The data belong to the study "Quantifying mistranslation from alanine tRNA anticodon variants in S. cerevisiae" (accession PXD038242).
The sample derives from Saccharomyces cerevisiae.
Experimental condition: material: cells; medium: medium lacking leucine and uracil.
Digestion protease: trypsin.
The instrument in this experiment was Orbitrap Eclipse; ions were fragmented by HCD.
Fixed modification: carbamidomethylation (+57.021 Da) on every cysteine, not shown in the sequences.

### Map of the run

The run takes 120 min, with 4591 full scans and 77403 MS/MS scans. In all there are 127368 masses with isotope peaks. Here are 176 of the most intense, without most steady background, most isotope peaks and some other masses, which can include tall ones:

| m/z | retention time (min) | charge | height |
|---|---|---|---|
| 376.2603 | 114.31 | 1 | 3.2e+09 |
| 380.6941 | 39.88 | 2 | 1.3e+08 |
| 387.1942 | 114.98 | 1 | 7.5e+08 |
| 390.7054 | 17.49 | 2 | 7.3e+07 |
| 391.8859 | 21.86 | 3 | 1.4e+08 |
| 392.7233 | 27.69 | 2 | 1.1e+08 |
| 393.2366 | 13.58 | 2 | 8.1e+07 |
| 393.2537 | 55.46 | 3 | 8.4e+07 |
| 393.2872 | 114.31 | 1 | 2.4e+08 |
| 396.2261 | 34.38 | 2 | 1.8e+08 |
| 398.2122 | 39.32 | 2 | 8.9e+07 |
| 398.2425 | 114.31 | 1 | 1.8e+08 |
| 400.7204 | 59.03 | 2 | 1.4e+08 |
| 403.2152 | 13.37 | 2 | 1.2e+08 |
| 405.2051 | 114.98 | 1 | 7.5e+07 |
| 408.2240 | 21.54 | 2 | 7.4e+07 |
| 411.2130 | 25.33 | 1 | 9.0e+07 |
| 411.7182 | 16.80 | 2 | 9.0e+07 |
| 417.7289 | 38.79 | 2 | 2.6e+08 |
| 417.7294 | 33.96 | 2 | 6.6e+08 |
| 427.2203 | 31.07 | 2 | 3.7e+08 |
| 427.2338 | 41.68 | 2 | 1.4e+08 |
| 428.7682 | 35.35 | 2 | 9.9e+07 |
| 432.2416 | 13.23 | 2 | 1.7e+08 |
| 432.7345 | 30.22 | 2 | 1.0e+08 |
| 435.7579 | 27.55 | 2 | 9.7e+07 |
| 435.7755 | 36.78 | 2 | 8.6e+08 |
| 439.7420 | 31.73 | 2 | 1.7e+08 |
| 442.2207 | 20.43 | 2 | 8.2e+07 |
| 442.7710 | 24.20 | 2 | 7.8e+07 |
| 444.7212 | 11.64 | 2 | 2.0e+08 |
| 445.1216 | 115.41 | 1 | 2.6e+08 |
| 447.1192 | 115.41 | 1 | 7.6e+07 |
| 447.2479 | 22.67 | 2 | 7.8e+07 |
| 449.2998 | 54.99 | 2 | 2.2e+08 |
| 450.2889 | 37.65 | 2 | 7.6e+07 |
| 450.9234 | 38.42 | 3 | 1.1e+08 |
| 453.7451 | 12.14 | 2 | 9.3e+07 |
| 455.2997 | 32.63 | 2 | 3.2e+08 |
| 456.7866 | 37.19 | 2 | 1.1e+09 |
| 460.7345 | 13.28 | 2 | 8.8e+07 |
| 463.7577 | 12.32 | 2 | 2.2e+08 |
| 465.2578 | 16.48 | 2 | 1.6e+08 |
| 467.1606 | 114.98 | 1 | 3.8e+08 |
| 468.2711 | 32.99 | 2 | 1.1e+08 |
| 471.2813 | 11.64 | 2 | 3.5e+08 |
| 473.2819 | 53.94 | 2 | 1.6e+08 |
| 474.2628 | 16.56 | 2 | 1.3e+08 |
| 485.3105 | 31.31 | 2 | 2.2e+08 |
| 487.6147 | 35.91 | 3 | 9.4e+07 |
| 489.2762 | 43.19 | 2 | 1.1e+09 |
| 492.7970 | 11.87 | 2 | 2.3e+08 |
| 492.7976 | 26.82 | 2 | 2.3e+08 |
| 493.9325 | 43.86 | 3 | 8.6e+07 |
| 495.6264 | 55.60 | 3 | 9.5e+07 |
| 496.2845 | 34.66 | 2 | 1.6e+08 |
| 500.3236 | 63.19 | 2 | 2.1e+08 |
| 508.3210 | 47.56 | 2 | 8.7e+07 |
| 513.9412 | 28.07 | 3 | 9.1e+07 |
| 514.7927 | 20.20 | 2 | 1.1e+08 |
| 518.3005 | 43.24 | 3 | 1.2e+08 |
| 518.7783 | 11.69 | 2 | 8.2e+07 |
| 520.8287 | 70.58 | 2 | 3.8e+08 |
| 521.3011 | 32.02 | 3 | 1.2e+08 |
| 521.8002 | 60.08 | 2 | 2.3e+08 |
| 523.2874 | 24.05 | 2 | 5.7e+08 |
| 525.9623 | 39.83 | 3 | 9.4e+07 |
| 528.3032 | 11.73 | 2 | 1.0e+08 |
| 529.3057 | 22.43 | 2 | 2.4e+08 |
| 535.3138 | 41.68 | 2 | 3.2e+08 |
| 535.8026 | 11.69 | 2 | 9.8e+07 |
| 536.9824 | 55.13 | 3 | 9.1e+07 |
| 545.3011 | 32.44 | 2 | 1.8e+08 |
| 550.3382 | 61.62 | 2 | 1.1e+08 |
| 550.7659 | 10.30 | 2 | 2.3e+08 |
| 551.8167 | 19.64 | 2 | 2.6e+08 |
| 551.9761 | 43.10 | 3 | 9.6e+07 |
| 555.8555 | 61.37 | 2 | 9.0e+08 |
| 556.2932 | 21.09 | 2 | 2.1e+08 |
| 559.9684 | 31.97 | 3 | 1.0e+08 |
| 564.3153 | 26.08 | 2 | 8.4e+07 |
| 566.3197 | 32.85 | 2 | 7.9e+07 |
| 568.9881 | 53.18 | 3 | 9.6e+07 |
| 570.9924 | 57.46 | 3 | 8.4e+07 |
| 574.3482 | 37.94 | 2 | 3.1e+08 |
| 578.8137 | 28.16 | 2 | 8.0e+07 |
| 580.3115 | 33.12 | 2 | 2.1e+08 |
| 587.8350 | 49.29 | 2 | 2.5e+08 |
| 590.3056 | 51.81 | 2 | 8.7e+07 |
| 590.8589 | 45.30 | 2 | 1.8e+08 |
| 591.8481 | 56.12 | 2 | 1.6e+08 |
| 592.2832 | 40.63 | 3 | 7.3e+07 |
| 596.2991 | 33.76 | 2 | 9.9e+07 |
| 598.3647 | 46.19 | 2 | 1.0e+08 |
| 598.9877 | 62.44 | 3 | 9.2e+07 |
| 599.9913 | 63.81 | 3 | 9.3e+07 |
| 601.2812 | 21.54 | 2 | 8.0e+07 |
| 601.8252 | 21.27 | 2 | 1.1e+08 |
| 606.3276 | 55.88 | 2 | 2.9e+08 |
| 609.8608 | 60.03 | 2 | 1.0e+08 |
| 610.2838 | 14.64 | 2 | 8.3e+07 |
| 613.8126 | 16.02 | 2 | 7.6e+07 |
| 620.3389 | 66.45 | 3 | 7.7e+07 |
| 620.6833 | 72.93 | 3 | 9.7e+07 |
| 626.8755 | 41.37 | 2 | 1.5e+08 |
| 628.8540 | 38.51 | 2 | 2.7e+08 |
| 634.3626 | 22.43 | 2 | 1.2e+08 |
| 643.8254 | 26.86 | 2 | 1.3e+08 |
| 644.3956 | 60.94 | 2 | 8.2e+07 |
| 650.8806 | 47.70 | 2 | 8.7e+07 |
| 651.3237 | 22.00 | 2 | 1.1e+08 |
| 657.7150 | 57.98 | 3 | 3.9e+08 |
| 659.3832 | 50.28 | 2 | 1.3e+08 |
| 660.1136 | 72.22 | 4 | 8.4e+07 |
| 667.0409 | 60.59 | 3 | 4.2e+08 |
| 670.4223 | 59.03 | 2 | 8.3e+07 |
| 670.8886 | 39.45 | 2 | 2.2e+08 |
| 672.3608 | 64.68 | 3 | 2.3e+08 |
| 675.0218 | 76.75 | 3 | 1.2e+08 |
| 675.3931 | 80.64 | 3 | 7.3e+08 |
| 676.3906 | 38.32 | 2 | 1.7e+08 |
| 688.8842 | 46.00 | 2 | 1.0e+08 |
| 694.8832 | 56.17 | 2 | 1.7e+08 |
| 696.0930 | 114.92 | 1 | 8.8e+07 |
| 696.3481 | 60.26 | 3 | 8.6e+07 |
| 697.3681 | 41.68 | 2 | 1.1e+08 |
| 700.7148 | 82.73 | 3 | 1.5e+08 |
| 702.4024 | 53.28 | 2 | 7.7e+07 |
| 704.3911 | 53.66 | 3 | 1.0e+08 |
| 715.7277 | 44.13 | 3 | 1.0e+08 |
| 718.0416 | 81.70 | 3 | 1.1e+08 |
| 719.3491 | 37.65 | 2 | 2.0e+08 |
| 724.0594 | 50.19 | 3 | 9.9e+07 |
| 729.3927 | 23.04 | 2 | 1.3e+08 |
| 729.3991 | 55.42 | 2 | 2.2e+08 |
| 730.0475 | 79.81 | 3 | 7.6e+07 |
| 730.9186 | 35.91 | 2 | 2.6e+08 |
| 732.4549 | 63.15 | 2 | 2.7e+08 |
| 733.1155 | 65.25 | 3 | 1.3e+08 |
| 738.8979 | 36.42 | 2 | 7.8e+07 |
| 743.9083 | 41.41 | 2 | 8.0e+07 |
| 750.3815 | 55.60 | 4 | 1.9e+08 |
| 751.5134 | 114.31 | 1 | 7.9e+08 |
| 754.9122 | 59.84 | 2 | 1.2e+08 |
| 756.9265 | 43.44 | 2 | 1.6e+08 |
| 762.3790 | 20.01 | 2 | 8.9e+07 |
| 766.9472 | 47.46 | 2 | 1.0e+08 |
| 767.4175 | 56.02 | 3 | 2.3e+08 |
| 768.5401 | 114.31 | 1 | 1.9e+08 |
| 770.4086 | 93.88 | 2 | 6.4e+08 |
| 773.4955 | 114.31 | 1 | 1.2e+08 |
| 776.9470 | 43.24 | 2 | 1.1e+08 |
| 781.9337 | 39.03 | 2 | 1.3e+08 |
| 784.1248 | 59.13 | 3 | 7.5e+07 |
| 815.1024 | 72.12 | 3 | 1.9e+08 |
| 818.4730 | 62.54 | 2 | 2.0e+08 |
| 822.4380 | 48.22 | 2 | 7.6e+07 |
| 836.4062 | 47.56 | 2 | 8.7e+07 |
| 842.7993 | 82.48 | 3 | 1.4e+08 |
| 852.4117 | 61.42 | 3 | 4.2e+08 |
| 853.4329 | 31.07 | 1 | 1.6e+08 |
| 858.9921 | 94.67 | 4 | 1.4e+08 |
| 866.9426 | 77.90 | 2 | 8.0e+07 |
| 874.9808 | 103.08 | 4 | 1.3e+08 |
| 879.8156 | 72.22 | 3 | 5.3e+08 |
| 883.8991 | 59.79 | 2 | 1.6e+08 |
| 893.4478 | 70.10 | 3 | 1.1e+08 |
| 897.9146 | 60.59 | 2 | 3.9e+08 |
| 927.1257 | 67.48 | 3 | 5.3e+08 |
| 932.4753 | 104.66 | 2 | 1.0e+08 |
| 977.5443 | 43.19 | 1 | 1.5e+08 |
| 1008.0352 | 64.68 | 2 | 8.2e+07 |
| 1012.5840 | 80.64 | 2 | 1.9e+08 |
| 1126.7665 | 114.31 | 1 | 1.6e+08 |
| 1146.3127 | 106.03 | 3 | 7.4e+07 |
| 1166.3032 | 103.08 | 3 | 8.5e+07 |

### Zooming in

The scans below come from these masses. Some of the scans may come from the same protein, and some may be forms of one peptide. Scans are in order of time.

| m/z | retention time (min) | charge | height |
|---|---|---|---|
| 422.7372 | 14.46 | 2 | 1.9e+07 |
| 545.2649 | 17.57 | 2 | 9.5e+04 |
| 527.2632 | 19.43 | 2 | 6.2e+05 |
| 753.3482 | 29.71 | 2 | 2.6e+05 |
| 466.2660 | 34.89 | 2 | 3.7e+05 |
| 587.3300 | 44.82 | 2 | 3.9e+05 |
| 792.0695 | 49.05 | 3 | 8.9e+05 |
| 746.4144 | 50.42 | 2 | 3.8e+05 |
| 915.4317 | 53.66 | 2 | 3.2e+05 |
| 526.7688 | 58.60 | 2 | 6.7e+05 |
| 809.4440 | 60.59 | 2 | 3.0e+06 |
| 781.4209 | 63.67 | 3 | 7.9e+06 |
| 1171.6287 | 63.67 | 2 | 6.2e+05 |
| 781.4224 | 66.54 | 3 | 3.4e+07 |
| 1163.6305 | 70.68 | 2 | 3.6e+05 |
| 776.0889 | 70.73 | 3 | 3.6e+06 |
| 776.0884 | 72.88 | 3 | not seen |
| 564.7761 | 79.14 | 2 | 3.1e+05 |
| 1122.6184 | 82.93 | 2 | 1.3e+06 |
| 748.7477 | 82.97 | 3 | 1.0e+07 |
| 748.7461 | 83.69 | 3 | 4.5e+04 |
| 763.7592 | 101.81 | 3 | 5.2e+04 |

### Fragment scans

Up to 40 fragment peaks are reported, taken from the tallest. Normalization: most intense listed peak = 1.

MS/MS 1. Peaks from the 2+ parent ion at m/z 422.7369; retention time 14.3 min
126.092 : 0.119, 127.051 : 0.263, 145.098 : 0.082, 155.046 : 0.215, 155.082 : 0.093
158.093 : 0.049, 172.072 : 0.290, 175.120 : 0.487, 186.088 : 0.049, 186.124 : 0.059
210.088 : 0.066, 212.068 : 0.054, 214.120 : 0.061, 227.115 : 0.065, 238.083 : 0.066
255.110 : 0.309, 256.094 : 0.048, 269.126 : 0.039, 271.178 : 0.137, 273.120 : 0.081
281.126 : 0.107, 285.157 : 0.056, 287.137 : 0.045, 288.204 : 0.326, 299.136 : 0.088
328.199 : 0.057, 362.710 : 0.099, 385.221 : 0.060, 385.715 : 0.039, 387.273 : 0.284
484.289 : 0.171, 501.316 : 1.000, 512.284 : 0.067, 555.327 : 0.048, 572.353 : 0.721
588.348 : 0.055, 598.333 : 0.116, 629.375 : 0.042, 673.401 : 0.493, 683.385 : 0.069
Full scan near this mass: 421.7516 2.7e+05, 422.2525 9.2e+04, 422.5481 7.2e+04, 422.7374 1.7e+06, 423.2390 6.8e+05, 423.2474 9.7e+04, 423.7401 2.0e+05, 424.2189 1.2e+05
Top candidate: GNTANVIR
Probability correct: 70%
Other contenders: GNTANVLR (confidence 25%)
Leucine and isoleucine cannot be told apart here.
Annotated peaks for the first candidate: b2-NH3 at 155.046, y1-NH3 at 158.093, b2 at 172.072, y1 at 175.120, internal-AN at 186.088, internal-NV-CO at 186.124, internal-NV at 214.120, b3-H2O at 255.110, b3-NH3 at 256.094, internal-NTA-H2O at 269.126, y2-NH3 at 271.178, b3 at 273.120, internal-ANV at 285.157, internal-NTA at 287.137, y2 at 288.204, y6-H2O++ at 328.199, y7-H2O++ at 385.221, y7-NH3++ at 385.715, y3 at 387.273, y4-NH3 at 484.289, y4 at 501.316, y5-NH3 at 555.327, y5 at 572.353, y6 at 673.401

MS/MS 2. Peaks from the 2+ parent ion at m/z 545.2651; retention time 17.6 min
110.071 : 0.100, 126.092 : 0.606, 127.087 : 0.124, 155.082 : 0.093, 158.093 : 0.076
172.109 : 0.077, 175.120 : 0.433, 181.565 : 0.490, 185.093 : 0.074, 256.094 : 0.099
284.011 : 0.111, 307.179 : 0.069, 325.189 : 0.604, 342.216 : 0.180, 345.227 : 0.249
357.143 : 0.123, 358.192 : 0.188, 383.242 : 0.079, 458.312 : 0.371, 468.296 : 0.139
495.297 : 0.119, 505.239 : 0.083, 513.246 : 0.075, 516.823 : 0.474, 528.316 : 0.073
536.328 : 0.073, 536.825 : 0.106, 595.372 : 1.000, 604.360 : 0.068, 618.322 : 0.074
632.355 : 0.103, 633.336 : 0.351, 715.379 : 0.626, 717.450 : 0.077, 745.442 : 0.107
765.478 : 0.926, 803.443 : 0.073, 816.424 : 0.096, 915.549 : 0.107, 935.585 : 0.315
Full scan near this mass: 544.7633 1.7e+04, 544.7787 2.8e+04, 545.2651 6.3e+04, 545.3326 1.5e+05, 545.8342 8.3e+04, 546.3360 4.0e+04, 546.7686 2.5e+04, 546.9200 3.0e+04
Top candidate: DGTTPLESNR
Probability correct: 95%
Other contenders: none close
Annotated peaks: y1-NH3 at 158.093, y1 at 175.120, b3-H2O at 256.094, b4-H2O at 357.143, y6++ at 358.192, y4 at 505.239, y5 at 618.322, y6 at 715.379, y7 at 816.424

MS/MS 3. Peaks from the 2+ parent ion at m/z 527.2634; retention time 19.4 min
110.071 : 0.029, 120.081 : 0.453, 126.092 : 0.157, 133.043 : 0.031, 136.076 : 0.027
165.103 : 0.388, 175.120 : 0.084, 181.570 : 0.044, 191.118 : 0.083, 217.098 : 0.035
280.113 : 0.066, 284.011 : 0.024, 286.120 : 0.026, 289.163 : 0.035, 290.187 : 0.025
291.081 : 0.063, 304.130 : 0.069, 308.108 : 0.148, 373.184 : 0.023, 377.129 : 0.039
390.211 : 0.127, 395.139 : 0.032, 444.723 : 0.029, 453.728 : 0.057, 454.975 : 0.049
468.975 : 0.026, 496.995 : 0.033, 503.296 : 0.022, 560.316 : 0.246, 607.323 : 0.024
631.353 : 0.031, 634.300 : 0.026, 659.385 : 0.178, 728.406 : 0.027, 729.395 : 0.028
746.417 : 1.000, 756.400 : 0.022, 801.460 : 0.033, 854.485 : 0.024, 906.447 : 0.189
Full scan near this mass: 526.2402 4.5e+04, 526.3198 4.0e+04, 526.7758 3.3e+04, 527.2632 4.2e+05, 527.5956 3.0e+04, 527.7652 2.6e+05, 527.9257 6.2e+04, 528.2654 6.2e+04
Top candidate: FCSVK[Acetyl]TNR
Probability correct: 99%
Other contenders: none close
Annotated peaks: imm F at 120.081, imm K(ac)-NH3 at 126.092, imm C(cam) at 133.043, y1 at 175.120, a2 at 280.113, y2 at 289.163, b2 at 308.108, y3-NH3 at 373.184, b3-H2O at 377.129, y3 at 390.211, b3 at 395.139, y7-H2O++ at 444.723, y7++ at 453.728, y4 at 560.316, y5 at 659.385, y6-H2O at 728.406, y6-NH3 at 729.395, y6 at 746.417, y7 at 906.447

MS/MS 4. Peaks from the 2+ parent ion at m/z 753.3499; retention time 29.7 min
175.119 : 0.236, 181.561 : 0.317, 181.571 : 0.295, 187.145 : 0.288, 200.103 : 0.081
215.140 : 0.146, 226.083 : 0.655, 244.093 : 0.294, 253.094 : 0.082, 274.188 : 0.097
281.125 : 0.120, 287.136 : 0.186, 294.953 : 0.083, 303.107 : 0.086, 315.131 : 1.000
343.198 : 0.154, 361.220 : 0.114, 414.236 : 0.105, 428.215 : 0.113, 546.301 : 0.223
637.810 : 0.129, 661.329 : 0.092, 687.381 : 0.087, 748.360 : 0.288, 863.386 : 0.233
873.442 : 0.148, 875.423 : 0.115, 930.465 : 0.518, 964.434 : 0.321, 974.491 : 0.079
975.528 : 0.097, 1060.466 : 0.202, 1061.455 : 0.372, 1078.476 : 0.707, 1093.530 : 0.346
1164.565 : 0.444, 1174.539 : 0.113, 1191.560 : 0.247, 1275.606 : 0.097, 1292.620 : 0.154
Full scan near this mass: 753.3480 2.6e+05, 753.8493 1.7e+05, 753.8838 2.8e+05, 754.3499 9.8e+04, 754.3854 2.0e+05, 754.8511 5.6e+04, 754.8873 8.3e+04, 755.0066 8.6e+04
Top candidate: [Acetyl]-SNALNTDSDNASVR
Probability correct: 90%
Other contenders: none close
Annotated peaks: y1 at 175.119, b2-H2O at 226.083, b2 at 244.093, y2 at 274.188, a3 at 287.136, b3 at 315.131, y3 at 361.220, b4 at 428.215, y5 at 546.301, y6 at 661.329, y7 at 748.360, y8 at 863.386, y9 at 964.434, y10-H2O at 1060.466, y10-NH3 at 1061.455, y10 at 1078.476, y11-NH3 at 1174.539, y11 at 1191.560

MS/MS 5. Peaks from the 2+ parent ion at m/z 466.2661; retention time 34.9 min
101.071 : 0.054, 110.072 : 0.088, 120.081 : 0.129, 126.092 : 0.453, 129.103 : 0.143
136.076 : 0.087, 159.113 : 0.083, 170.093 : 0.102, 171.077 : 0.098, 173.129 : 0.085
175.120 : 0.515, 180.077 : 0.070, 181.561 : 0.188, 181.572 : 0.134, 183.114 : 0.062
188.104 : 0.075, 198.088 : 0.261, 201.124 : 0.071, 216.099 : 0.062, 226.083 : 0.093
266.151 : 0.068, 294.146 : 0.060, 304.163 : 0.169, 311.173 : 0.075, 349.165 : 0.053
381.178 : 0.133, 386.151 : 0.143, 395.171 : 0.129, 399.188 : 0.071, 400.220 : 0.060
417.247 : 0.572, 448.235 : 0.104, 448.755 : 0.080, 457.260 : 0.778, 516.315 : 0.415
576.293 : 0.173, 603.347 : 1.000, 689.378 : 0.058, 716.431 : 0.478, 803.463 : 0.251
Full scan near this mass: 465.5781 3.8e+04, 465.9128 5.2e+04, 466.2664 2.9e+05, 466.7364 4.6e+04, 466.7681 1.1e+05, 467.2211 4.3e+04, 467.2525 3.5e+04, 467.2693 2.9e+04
Top candidate: QSLSVLER
Probability correct: 99%
Other contenders: none close
Annotated peaks: a1 at 101.071, internal-SL-CO at 173.129, y1 at 175.120, internal-SL-H2O at 183.114, a2 at 188.104, b2-H2O at 198.088, internal-SL at 201.124, b2 at 216.099, y2 at 304.163, b3-H2O at 311.173, b4-NH3 at 399.188, y3-NH3 at 400.220, y3 at 417.247, precursor-H2O++ at 457.260, y4 at 516.315, y5 at 603.347, y6 at 716.431, y7 at 803.463

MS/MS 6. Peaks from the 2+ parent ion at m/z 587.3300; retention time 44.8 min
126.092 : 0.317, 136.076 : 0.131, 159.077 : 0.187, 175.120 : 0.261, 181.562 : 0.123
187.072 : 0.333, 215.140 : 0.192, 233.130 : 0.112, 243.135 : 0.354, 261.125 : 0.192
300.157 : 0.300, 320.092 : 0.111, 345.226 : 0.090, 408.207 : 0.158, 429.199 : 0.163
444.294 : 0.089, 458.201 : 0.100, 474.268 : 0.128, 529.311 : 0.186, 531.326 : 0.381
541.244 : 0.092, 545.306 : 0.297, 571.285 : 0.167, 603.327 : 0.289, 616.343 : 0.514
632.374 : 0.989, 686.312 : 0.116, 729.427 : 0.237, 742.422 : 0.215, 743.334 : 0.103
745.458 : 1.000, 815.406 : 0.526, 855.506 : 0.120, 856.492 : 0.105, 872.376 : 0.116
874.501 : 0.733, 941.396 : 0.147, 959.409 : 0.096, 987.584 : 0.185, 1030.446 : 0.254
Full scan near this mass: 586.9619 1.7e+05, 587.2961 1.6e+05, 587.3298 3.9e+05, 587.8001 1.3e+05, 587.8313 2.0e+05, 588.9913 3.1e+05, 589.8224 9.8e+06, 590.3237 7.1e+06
Top candidate: GELELTSK[Acetyl]VR
Probability correct: 99%
Other contenders: none close
Annotated peaks: imm K(ac)-NH3 at 126.092, a2 at 159.077, y1 at 175.120, b2 at 187.072, internal-LT at 215.140, internal-EL at 243.135, b3 at 300.157, b4 at 429.199, y3 at 444.294, y4 at 531.326, y5 at 632.374, y6 at 745.458, y7-H2O at 856.492, y7 at 874.501, y8 at 987.584

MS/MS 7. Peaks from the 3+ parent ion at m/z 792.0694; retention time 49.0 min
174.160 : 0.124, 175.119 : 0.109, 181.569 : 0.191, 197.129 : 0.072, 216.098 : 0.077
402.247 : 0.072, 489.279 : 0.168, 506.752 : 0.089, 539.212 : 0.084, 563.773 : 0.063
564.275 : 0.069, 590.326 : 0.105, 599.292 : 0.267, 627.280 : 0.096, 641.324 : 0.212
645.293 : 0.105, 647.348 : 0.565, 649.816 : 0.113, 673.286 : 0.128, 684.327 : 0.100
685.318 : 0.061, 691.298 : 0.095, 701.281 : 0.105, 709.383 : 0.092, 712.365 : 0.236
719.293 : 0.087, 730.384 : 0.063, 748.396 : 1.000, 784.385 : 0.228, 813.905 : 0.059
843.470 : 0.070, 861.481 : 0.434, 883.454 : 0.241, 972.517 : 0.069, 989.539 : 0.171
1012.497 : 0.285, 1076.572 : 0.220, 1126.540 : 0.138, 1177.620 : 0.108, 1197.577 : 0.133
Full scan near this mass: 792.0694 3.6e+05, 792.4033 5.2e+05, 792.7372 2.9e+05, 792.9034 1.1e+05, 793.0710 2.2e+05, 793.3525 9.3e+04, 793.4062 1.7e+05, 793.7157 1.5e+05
Top candidate: VPVGNSTEVENATSQLTGTSGK[Acetyl]R
Probability correct: 95%
Other contenders: none close
Annotated peaks: y1 at 175.119, b2 at 197.129, internal-SQ at 216.098, y3 at 402.247, y4 at 489.279, y5 at 590.326, y6 at 647.348, y7-H2O at 730.384, y7 at 748.396, b8 at 784.385, y8-H2O at 843.470, y8 at 861.481, b9 at 883.454, y9-NH3 at 972.517, y9 at 989.539, b10 at 1012.497, y10 at 1076.572, b11 at 1126.540, y11 at 1177.620, b12 at 1197.577

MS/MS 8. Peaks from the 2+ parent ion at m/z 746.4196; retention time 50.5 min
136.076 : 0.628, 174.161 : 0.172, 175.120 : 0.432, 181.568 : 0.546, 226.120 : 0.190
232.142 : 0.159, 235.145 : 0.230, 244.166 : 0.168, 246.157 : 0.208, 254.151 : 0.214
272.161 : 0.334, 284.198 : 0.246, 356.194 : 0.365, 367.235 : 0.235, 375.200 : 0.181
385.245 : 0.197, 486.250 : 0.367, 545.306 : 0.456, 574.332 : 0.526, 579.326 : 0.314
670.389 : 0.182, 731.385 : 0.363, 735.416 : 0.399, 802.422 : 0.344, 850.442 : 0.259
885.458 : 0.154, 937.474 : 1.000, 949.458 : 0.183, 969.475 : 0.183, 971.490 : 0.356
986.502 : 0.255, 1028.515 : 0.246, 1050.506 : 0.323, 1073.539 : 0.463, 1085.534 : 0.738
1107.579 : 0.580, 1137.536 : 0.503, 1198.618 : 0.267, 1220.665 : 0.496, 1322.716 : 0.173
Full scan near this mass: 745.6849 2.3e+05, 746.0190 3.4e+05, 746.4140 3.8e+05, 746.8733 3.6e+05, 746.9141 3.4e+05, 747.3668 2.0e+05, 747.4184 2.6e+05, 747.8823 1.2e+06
Top candidate: K[Acetyl]TLK[Acetyl]SDGVAGLYR
Probability correct: 90%
Other contenders: none close
Annotated peaks: imm Y at 136.076, y1 at 175.120, a2 at 244.166, b2-H2O at 254.151, b2 at 272.161, b3-H2O at 367.235, b3 at 385.245, y5 at 579.326, y7 at 735.416, y8 at 850.442, y9 at 937.474, y10 at 1107.579, y11 at 1220.665

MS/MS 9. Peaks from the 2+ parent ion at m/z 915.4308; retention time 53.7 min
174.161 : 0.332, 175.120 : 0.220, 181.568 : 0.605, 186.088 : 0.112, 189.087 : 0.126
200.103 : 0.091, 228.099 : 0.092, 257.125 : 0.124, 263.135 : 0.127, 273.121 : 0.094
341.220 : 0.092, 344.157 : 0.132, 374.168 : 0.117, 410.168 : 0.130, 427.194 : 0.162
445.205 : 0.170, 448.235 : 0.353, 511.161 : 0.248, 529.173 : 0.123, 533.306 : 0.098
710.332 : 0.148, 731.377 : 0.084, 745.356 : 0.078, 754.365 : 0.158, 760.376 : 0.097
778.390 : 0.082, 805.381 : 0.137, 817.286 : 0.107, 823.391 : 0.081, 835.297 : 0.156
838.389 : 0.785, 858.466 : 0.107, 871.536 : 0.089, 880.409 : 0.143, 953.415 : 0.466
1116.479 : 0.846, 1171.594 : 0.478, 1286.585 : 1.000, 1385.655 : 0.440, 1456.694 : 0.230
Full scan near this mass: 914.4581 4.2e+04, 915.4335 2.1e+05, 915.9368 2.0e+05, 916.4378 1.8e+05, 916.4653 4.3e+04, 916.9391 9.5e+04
Top candidate: TSGQAVK[Acetyl]YDGAFDCLR
Probability correct: 99%
Other contenders: none close
Annotated peaks: y1 at 175.120, internal-GQ at 186.088, b2 at 189.087, internal-QA at 200.103, b3-H2O at 228.099, internal-GQA at 257.125, internal-SGQ at 273.121, internal-AVK[Acetyl] at 341.220, internal-SGQA at 344.157, b4 at 374.168, b5-H2O at 427.194, b5 at 445.205, y3 at 448.235, y5 at 710.332, y7 at 838.389, y8 at 953.415, y9 at 1116.479, y10 at 1286.585, y11 at 1385.655, y12 at 1456.694

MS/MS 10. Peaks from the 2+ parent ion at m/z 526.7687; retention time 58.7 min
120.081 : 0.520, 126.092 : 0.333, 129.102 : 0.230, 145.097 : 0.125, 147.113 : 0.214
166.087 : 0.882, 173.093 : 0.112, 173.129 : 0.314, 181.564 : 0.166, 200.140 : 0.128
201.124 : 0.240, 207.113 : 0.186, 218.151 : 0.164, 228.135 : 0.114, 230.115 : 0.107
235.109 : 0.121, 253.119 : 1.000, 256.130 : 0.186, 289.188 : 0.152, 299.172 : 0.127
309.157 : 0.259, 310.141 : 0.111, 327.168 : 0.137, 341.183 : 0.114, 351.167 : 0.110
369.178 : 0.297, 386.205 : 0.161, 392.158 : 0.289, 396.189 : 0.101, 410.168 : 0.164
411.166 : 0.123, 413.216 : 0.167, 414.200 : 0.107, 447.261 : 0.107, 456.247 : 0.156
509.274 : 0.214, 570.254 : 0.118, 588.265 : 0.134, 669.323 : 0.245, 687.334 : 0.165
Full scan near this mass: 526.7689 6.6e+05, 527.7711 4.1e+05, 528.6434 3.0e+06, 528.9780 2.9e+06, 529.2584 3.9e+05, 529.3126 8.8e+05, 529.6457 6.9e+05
Top candidate: TATQEGVISF
Probability correct: 99%
Other contenders: none close
Annotated peaks: imm F at 120.081, a2 at 145.097, y1 at 166.087, b2 at 173.093, internal-IS-CO at 173.129, internal-IS at 201.124, internal-TQ at 230.115, y2-H2O at 235.109, y2 at 253.119, b3-H2O at 256.130, internal-QEGV at 414.200, y4-H2O at 447.261, b6-H2O at 570.254, b6 at 588.265, b7-H2O at 669.323, b7 at 687.334

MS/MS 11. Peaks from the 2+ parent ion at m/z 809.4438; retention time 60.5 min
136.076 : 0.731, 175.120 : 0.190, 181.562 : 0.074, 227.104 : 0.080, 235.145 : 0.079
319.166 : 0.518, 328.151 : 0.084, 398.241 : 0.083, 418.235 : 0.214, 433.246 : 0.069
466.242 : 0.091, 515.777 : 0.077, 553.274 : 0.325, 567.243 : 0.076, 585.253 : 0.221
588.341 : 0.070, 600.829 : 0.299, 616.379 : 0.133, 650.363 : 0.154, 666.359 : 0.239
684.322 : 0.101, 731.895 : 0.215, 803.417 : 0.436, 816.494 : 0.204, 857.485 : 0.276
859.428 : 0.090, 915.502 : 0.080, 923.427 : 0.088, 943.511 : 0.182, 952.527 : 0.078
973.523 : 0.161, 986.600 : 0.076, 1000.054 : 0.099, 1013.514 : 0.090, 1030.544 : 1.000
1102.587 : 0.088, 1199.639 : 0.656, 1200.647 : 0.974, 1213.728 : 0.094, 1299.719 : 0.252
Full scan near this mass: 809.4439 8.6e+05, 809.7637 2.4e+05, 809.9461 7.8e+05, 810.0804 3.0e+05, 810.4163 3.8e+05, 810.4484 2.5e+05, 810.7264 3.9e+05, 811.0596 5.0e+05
Top candidate: K[Acetyl]EQLVM[Oxidation]ARSVVSGR
Probability correct: 25%
Other contenders: other (confidence 75%)
Annotated peaks: y1 at 175.120, b10++ at 600.829, b11++ at 650.363, b10 at 1200.647, b11 at 1299.719

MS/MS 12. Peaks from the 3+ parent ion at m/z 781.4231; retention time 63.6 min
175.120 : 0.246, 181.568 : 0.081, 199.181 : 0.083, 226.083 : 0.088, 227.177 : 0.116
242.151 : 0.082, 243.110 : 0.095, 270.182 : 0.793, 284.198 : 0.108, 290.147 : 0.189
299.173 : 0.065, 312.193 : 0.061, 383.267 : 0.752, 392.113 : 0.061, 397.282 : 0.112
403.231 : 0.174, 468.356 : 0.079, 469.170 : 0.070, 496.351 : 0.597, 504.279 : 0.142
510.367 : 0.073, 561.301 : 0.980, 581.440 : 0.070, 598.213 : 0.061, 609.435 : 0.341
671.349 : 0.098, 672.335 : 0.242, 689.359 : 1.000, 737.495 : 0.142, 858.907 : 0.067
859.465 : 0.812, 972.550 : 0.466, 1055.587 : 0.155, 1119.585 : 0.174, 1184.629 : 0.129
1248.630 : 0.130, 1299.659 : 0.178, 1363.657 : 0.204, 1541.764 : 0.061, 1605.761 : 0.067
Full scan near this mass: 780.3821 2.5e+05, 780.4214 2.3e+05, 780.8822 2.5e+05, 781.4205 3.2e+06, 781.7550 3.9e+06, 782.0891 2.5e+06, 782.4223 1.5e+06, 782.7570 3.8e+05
Top candidate: VK[Acetyl]LLIQNQDEM[Oxidation]LK[Acetyl]QGTLDR
Probability correct: 90%
Other contenders: none close
Annotated peaks: y1 at 175.120, internal-LL-CO at 199.181, internal-LL at 227.177, internal-IQ at 242.151, internal-QN at 243.110, b2 at 270.182, internal-K[Acetyl]L at 284.198, y2 at 290.147, internal-K[Acetyl]Q at 299.173, b3 at 383.267, internal-DEM[Oxidation] at 392.113, internal-K[Acetyl]LL at 397.282, y3 at 403.231, a4 at 468.356, b4 at 496.351, y4 at 504.279, internal-K[Acetyl]LLI at 510.367, y5 at 561.301, a5 at 581.440, b5 at 609.435, y6-H2O at 671.349, y6-NH3 at 672.335, y6 at 689.359, b6 at 737.495, y14-NH3++ at 858.907, y7 at 859.465, y8 at 972.550, y9-CH4SO at 1055.587, y9 at 1119.585, y10-CH4SO at 1184.629, y10 at 1248.630, y11-CH4SO at 1299.659, y11 at 1363.657, y13-CH4SO at 1541.764, y13 at 1605.761

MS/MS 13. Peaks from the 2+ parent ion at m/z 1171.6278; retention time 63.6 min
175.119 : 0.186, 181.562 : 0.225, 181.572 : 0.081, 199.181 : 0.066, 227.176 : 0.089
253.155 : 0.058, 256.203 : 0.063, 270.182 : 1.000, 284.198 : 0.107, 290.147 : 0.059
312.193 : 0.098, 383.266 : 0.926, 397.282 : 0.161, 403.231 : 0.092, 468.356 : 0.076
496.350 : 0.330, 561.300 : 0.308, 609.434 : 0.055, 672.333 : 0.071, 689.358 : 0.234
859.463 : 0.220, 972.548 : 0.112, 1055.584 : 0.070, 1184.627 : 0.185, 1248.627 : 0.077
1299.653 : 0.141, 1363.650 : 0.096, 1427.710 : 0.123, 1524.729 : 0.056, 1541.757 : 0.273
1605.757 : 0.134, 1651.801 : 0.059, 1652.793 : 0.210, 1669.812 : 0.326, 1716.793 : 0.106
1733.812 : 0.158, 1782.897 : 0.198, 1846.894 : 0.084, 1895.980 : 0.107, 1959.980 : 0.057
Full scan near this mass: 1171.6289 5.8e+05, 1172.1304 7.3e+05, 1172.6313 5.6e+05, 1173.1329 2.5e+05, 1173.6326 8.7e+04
The same neutral mass as scan 12, in a different charge state and at about the same time. The peaks in common include scan 12's y3, y5, y6, y7, y8, y10, y11 and y13.
Top candidate: VK[Acetyl]LLIQNQDEM[Oxidation]LK[Acetyl]QGTLDR
Probability correct: 90%
Other contenders: none close
Annotated peaks: y1 at 175.119, internal-LL-CO at 199.181, internal-LL at 227.176, b2-NH3 at 253.155, internal-K[Acetyl]L-CO at 256.203, b2 at 270.182, internal-K[Acetyl]L at 284.198, y2 at 290.147, b3 at 383.266, internal-K[Acetyl]LL at 397.282, y3 at 403.231, a4 at 468.356, b4 at 496.350, y5 at 561.300, b5 at 609.434, y6-NH3 at 672.333, y6 at 689.358, y7 at 859.463, y8 at 972.548, y9-CH4SO at 1055.584, y10-CH4SO at 1184.627, y10 at 1248.627, y11-CH4SO at 1299.653, y11 at 1363.650, y12-CH4SO at 1427.710, y13-CH4SO at 1541.757, y13 at 1605.757, y14-CH4SO at 1669.812, y14-NH3 at 1716.793, y14 at 1733.812, y15-CH4SO at 1782.897, y15 at 1846.894, y16-CH4SO at 1895.980, y16 at 1959.980

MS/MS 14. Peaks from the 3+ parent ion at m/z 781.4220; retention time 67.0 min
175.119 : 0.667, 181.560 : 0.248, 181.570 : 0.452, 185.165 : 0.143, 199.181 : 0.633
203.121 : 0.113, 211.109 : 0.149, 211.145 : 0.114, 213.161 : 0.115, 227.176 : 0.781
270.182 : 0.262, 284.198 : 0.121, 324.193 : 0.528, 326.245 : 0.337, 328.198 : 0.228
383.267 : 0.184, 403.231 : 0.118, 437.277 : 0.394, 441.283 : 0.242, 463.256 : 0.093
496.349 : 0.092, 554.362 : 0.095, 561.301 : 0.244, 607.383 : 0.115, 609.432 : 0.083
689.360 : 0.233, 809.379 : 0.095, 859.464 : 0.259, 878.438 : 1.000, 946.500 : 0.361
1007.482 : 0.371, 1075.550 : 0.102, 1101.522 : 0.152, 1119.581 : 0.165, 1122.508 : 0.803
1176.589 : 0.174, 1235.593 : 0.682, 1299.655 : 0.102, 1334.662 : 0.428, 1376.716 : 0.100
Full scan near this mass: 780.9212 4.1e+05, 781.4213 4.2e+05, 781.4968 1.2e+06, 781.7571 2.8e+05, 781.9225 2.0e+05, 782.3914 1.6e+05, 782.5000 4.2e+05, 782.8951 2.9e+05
Same neutral mass as scan 13, in a different charge state, but 3 min later. Shared peaks include scan 13's b3, b4, b5, y1, y3, y5, y6 and y7.
Top candidate: VK[Acetyl]LLIQNQDEM[Oxidation]LK[Acetyl]QGTLDR
Probability correct: 85%
Other contenders: other (confidence 15%)
Annotated peaks: y1 at 175.119, b2 at 270.182, b3 at 383.267, y3 at 403.231, b4 at 496.349, y5 at 561.301, b5 at 609.432, y6 at 689.360, y7 at 859.464, y9 at 1119.581, y11-CH4SO at 1299.655

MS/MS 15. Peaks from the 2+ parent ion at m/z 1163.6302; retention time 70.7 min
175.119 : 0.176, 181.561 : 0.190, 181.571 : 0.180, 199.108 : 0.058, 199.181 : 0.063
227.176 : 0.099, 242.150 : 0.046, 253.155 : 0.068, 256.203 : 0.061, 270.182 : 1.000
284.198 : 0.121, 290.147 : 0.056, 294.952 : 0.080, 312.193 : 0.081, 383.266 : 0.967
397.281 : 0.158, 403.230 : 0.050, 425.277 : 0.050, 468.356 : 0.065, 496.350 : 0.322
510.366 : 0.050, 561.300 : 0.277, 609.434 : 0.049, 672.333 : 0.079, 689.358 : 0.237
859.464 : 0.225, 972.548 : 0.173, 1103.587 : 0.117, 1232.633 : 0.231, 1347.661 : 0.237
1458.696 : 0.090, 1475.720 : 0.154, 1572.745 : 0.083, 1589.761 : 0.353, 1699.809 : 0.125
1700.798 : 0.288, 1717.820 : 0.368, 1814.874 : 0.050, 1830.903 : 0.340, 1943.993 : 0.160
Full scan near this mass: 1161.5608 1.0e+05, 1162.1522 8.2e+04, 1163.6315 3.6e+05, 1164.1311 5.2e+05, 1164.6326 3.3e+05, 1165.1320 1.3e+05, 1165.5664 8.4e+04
Relative to scan 13, the neutral mass is about 16.00 Da lighter. The peaks in common include scan 13's b5, y1, y2, y3, y5, y6, y7 and y8. Moved by the same mass: that scan's y10 to 1232.633, y11 to 1347.661, y13 to 1589.761, y14 to 1717.820, y15 to 1830.903.
Top candidate: VK[Acetyl]LLIQNQDEMLK[Acetyl]QGTLDR
Probability correct: 90%
Other contenders: none close
Annotated peaks: y1 at 175.119, internal-LL-CO at 199.181, internal-LL at 227.176, internal-IQ at 242.150, b2-NH3 at 253.155, internal-K[Acetyl]L-CO at 256.203, b2 at 270.182, internal-K[Acetyl]L at 284.198, y2 at 290.147, b3 at 383.266, internal-K[Acetyl]LL at 397.281, y3 at 403.230, a4 at 468.356, b4 at 496.350, internal-K[Acetyl]LLI at 510.366, y5 at 561.300, b5 at 609.434, y6-NH3 at 672.333, y6 at 689.358, y7 at 859.464, y8 at 972.548, y9 at 1103.587, y10 at 1232.633, y11 at 1347.661, y12-NH3 at 1458.696, y12 at 1475.720, y13-NH3 at 1572.745, y13 at 1589.761, y14-H2O at 1699.809, y14-NH3 at 1700.798, y14 at 1717.820, y15 at 1830.903, y16 at 1943.993

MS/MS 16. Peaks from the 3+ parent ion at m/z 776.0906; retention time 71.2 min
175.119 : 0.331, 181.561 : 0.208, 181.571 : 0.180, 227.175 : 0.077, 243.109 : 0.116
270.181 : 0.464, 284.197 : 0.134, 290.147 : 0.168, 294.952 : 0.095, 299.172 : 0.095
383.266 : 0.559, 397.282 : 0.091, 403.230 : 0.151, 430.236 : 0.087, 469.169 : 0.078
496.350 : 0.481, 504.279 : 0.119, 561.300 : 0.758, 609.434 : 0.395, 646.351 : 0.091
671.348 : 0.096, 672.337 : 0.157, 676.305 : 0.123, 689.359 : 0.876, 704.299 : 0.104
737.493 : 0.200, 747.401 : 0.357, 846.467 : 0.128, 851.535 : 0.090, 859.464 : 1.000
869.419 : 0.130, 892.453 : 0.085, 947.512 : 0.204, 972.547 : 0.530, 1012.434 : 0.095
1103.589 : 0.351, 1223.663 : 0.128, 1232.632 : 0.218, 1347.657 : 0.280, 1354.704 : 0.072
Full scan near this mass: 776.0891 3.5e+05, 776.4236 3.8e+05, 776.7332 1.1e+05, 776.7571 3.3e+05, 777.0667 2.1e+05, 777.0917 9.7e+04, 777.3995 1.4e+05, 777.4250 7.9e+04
Same neutral mass as scan 15, in a different charge state. Recurring here: scan 15's y3, y5, y6, y7, y8, y9, y10 and y11.
Top candidate: VK[Acetyl]LLIQNQDEMLK[Acetyl]QGTLDR
Probability correct: 85%
Other contenders: other (confidence 15%)
Annotated peaks: y1 at 175.119, internal-LL at 227.175, internal-QN at 243.109, b2 at 270.181, internal-K[Acetyl]L at 284.197, y2 at 290.147, internal-K[Acetyl]Q at 299.172, b3 at 383.266, internal-K[Acetyl]LL at 397.282, y3 at 403.230, y7++ at 430.236, b4 at 496.350, y4 at 504.279, y5 at 561.300, b5 at 609.434, y6-H2O at 671.348, y6-NH3 at 672.337, y6 at 689.359, b6 at 737.493, b7 at 851.535, y7 at 859.464, y8 at 972.547, y9 at 1103.589, b10 at 1223.663, y10 at 1232.632, y11 at 1347.657, b11 at 1354.704

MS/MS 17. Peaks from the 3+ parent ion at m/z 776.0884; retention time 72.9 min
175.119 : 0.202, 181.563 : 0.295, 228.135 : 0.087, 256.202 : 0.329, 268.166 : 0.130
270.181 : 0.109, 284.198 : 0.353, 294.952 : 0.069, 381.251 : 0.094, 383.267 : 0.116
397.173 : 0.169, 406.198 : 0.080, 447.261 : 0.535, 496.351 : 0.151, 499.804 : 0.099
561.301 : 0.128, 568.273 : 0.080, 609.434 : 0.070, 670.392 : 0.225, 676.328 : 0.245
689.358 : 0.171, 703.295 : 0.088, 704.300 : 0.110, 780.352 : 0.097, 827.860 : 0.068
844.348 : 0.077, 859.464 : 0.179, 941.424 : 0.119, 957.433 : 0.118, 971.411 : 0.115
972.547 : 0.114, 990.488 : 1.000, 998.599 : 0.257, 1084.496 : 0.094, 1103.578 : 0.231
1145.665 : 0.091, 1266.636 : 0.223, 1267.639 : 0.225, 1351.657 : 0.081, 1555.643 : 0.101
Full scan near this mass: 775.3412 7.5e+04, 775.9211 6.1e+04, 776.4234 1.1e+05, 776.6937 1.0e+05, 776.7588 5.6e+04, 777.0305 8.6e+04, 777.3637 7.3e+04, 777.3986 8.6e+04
The same neutral mass as scan 15, at another charge, but 2 min later. Shared peaks include scan 15's b4, b5, y1, y5, y6, y7, y8 and y9.
Top candidate: VK[Acetyl]LLIQNQDEMLK[Acetyl]QGTLDR
Probability correct: 85%
Other contenders: other (confidence 15%)
Annotated peaks: y1 at 175.119, b2 at 270.181, b3 at 383.267, b4 at 496.351, y5 at 561.301, b5 at 609.434, y6 at 689.358, y7 at 859.464, y8 at 972.547, y9 at 1103.578

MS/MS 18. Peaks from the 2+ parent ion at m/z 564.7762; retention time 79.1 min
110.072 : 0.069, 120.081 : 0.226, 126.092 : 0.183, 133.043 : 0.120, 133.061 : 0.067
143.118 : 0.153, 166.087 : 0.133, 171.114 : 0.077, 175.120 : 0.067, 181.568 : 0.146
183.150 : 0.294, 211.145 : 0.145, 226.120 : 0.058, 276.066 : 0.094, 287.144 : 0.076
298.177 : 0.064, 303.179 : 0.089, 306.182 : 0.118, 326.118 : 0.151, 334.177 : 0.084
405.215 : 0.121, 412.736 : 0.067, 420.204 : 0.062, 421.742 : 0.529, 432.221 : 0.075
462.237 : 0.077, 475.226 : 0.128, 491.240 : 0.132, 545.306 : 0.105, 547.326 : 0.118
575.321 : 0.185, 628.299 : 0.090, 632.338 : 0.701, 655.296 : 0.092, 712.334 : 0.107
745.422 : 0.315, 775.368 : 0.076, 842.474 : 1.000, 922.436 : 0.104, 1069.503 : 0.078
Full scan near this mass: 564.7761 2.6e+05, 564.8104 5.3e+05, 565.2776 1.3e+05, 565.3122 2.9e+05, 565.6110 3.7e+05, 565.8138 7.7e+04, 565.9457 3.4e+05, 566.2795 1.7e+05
Top candidate: K[Acetyl]YAGILDCF
Probability correct: 95%
Other contenders: none close
Annotated peaks: imm F at 120.081, imm K(ac)-NH3 at 126.092, imm C(cam) at 133.043, a1 at 143.118, y1 at 166.087, a2 at 306.182, y2 at 326.118, b2 at 334.177, b3 at 405.215, b4 at 462.237, a5 at 547.326, b5 at 575.321

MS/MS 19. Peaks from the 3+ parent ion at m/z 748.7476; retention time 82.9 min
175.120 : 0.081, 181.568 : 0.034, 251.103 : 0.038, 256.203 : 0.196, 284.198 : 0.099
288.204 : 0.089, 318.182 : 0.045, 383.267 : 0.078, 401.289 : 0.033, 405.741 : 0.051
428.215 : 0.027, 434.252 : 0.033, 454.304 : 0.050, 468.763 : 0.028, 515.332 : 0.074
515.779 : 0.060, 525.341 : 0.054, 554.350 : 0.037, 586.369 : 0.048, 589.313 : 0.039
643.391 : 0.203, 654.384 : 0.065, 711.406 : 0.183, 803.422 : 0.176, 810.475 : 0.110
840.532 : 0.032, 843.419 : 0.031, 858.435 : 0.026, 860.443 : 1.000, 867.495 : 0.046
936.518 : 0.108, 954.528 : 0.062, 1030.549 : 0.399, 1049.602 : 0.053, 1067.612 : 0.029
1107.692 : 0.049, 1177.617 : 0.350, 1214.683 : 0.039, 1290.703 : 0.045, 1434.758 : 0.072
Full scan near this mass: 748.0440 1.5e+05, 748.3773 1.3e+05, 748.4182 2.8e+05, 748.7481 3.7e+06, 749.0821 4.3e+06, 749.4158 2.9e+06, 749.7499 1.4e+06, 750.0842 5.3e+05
Top candidate: K[Acetyl]IVAAEGVGSLFK[Acetyl]GCGANILR
Probability correct: 70%
Other contenders: [Acetyl]-KIVAAEGVGSLFK[Acetyl]GCGANILR (confidence 5%); other (confidence 25%)
The peaks do not settle the modification site.
Annotated peaks for the first candidate: y1 at 175.120, a2 at 256.203, b2 at 284.198, y2 at 288.204, internal-FK[Acetyl] at 318.182, b3 at 383.267, y3 at 401.289, b8++ at 405.741, b9++ at 434.252, b4 at 454.304, b10-H2O++ at 468.763, y4 at 515.332, y9++ at 515.779, b5 at 525.341, y5 at 586.369, y10++ at 589.313, y6 at 643.391, b6 at 654.384, b7 at 711.406, y7 at 803.422, b8 at 810.475, y8-NH3 at 843.419, y8 at 860.443, b9 at 867.495, b10-H2O at 936.518, b10 at 954.528, y9 at 1030.549, b11-H2O at 1049.602, b11 at 1067.612, y10 at 1177.617, b12 at 1214.683, y11 at 1290.703, y13 at 1434.758

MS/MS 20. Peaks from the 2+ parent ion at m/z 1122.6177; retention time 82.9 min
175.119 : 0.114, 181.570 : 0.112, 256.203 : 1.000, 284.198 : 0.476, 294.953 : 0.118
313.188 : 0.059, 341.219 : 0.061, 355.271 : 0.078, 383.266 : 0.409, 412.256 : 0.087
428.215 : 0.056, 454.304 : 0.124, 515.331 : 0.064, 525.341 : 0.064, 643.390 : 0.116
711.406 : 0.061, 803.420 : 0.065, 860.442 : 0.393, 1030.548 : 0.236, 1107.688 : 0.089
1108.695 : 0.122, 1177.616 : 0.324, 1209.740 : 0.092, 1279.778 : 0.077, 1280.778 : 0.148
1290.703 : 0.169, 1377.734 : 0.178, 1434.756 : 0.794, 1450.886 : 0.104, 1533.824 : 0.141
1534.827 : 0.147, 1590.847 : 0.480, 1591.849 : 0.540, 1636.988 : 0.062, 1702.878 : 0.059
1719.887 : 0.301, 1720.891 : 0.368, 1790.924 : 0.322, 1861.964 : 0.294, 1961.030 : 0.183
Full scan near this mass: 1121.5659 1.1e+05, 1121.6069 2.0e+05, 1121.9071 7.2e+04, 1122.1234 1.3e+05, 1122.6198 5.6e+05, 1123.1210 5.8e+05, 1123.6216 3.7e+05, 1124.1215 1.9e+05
Top candidate: K[Acetyl]IVAAEGVGSLFK[Acetyl]GCGANILR
Probability correct: 90%
Other contenders: none close
Annotated peaks: y1 at 175.119, a2 at 256.203, b2 at 284.198, internal-NIL at 341.219, a3 at 355.271, b3 at 383.266, internal-ANIL at 412.256, b4 at 454.304, y4 at 515.331, b5 at 525.341, y6 at 643.390, b7 at 711.406, y7 at 803.420, y8 at 860.442, y9 at 1030.548, y10 at 1177.616, y11 at 1290.703, y12 at 1377.734, y13 at 1434.756, y14 at 1533.824, y14 isotope at 1534.827, y15 at 1590.847, y15 isotope at 1591.849, y16 at 1719.887, y16 isotope at 1720.891, y17 at 1790.924, y18 at 1861.964, y19 at 1961.030

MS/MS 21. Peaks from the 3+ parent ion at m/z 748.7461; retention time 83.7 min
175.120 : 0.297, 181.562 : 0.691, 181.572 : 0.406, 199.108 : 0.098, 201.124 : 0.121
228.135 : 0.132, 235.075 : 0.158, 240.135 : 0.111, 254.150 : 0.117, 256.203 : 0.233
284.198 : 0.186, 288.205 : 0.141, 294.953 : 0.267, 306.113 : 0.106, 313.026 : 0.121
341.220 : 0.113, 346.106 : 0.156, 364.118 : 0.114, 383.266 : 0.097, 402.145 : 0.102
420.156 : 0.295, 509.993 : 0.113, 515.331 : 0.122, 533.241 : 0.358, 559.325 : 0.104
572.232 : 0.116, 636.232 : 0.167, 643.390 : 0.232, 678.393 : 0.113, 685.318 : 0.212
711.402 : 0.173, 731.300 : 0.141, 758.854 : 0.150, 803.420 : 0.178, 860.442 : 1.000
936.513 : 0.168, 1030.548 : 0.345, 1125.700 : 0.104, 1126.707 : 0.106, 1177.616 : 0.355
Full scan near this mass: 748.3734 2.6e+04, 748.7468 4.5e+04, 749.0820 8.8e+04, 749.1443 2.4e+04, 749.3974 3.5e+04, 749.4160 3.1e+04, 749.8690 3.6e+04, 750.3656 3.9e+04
Same neutral mass as scan 20, in a different charge state. The peaks in common include that scan's b7, y1, y4, y6, y7, y8, y9 and y10.
Top candidate: K[Acetyl]IVAAEGVGSLFK[Acetyl]GCGANILR
Probability correct: 90%
Other contenders: none close
Annotated peaks: y1 at 175.120, internal-SL at 201.124, internal-K[Acetyl]G at 228.135, a2 at 256.203, b2 at 284.198, y2 at 288.205, internal-NIL at 341.220, b3 at 383.266, y4 at 515.331, y6 at 643.390, b7 at 711.402, y7 at 803.420, y8 at 860.442, b10-H2O at 936.513, y9 at 1030.548, y10 at 1177.616

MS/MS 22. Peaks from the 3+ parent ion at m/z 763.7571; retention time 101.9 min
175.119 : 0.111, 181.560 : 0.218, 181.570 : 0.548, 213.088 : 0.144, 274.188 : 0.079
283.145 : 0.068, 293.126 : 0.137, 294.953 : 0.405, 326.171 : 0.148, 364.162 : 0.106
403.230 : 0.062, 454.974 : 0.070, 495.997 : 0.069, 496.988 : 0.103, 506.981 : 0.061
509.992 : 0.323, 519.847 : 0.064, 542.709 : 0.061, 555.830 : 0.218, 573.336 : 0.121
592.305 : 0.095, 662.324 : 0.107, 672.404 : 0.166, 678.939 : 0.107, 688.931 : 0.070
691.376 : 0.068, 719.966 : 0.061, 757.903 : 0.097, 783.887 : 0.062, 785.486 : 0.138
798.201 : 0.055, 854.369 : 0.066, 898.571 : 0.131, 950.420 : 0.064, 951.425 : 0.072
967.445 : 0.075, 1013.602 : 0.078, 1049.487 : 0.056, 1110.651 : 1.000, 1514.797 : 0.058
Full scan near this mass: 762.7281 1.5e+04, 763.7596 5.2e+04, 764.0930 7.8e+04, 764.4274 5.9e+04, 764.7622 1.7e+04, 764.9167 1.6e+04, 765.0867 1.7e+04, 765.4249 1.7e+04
Top candidate: YFQDNSVLVIPDLLVK[Acetyl]EVR
Probability correct: 99%
Other contenders: none close
Annotated peaks: y1 at 175.119, internal-PD at 213.088, y2 at 274.188, a2 at 283.145, b2-H2O at 293.126, internal-IPD at 326.171, y3 at 403.230, y9++ at 555.830, y4 at 573.336, y5 at 672.404, y6 at 785.486, b7 at 854.369, y7 at 898.571, b8-NH3 at 950.420, b8-NH3 isotope at 951.425, b8 at 967.445, y8 at 1013.602, b9-NH3 at 1049.487, y9 at 1110.651

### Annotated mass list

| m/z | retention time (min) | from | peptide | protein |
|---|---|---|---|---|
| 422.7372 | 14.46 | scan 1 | GNTANVIR (I or L uncertain) | PET9 (or a close relative) |
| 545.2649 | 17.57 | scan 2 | DGTTPLESNR | ARO80 |
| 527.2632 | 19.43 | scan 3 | FCSVK[Acetyl]TNR | LIP5 |
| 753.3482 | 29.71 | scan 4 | [Acetyl]-SNALNTDSDNASVR | LIP5 |
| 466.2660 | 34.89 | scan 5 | QSLSVLER | LIP5 |
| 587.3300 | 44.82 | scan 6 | GELELTSK[Acetyl]VR | MIL1 |
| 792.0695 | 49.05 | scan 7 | VPVGNSTEVENATSQLTGTSGK[Acetyl]R | LIP5 |
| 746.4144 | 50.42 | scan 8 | K[Acetyl]TLK[Acetyl]SDGVAGLYR | PET9 |
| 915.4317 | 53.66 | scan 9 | TSGQAVK[Acetyl]YDGAFDCLR | PET9 |
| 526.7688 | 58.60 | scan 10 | TATQEGVISF | PET9 |
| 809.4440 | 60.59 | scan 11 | K[Acetyl]EQLVM[Oxidation]ARSVVSGR (only a guess) | MIL1, if the peptide is right |
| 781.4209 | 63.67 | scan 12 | VK[Acetyl]LLIQNQDEM[Oxidation]LK[Acetyl]QGTLDR | PET9 |
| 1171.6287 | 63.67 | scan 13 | VK[Acetyl]LLIQNQDEM[Oxidation]LK[Acetyl]QGTLDR | PET9 |
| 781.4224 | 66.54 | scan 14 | VK[Acetyl]LLIQNQDEM[Oxidation]LK[Acetyl]QGTLDR | PET9 |
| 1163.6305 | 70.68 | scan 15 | VK[Acetyl]LLIQNQDEMLK[Acetyl]QGTLDR | PET9 |
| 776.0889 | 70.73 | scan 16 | VK[Acetyl]LLIQNQDEMLK[Acetyl]QGTLDR | PET9 |
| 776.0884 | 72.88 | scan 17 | VK[Acetyl]LLIQNQDEMLK[Acetyl]QGTLDR | PET9 |
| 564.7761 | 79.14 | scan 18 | K[Acetyl]YAGILDCF | PET9 |
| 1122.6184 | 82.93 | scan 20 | K[Acetyl]IVAAEGVGSLFK[Acetyl]GCGANILR | PET9 |
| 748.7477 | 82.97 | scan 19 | K[Acetyl]IVAAEGVGSLFK[Acetyl]GCGANILR (uncertain) | PET9, if the peptide is right |
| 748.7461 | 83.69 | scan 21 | K[Acetyl]IVAAEGVGSLFK[Acetyl]GCGANILR | PET9 |
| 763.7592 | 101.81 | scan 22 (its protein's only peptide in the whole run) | YFQDNSVLVIPDLLVK[Acetyl]EVR | ECM9 (rests on one peptide) |

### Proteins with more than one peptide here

- Scans 1, 8, 9, 10, 12, 13, 14, 15, 16, 17, 18, 20 and 21: 7 peptides of ADP,ATP carrier protein 2 (PET9, P18239). These scans cover residues 47-74, 77-86, 89-96, 179-191 and 258-294 of its 318 residues. 1 of the peptides could also come from a close relative. Scan 19 may belong here too.
- Scans 3, 4, 5 and 7: 4 peptides of Lipoyl synthase, mitochondrial (LIP5, P32875). These scans cover residues 34-70, 187-194 and 301-308 of its 414 residues.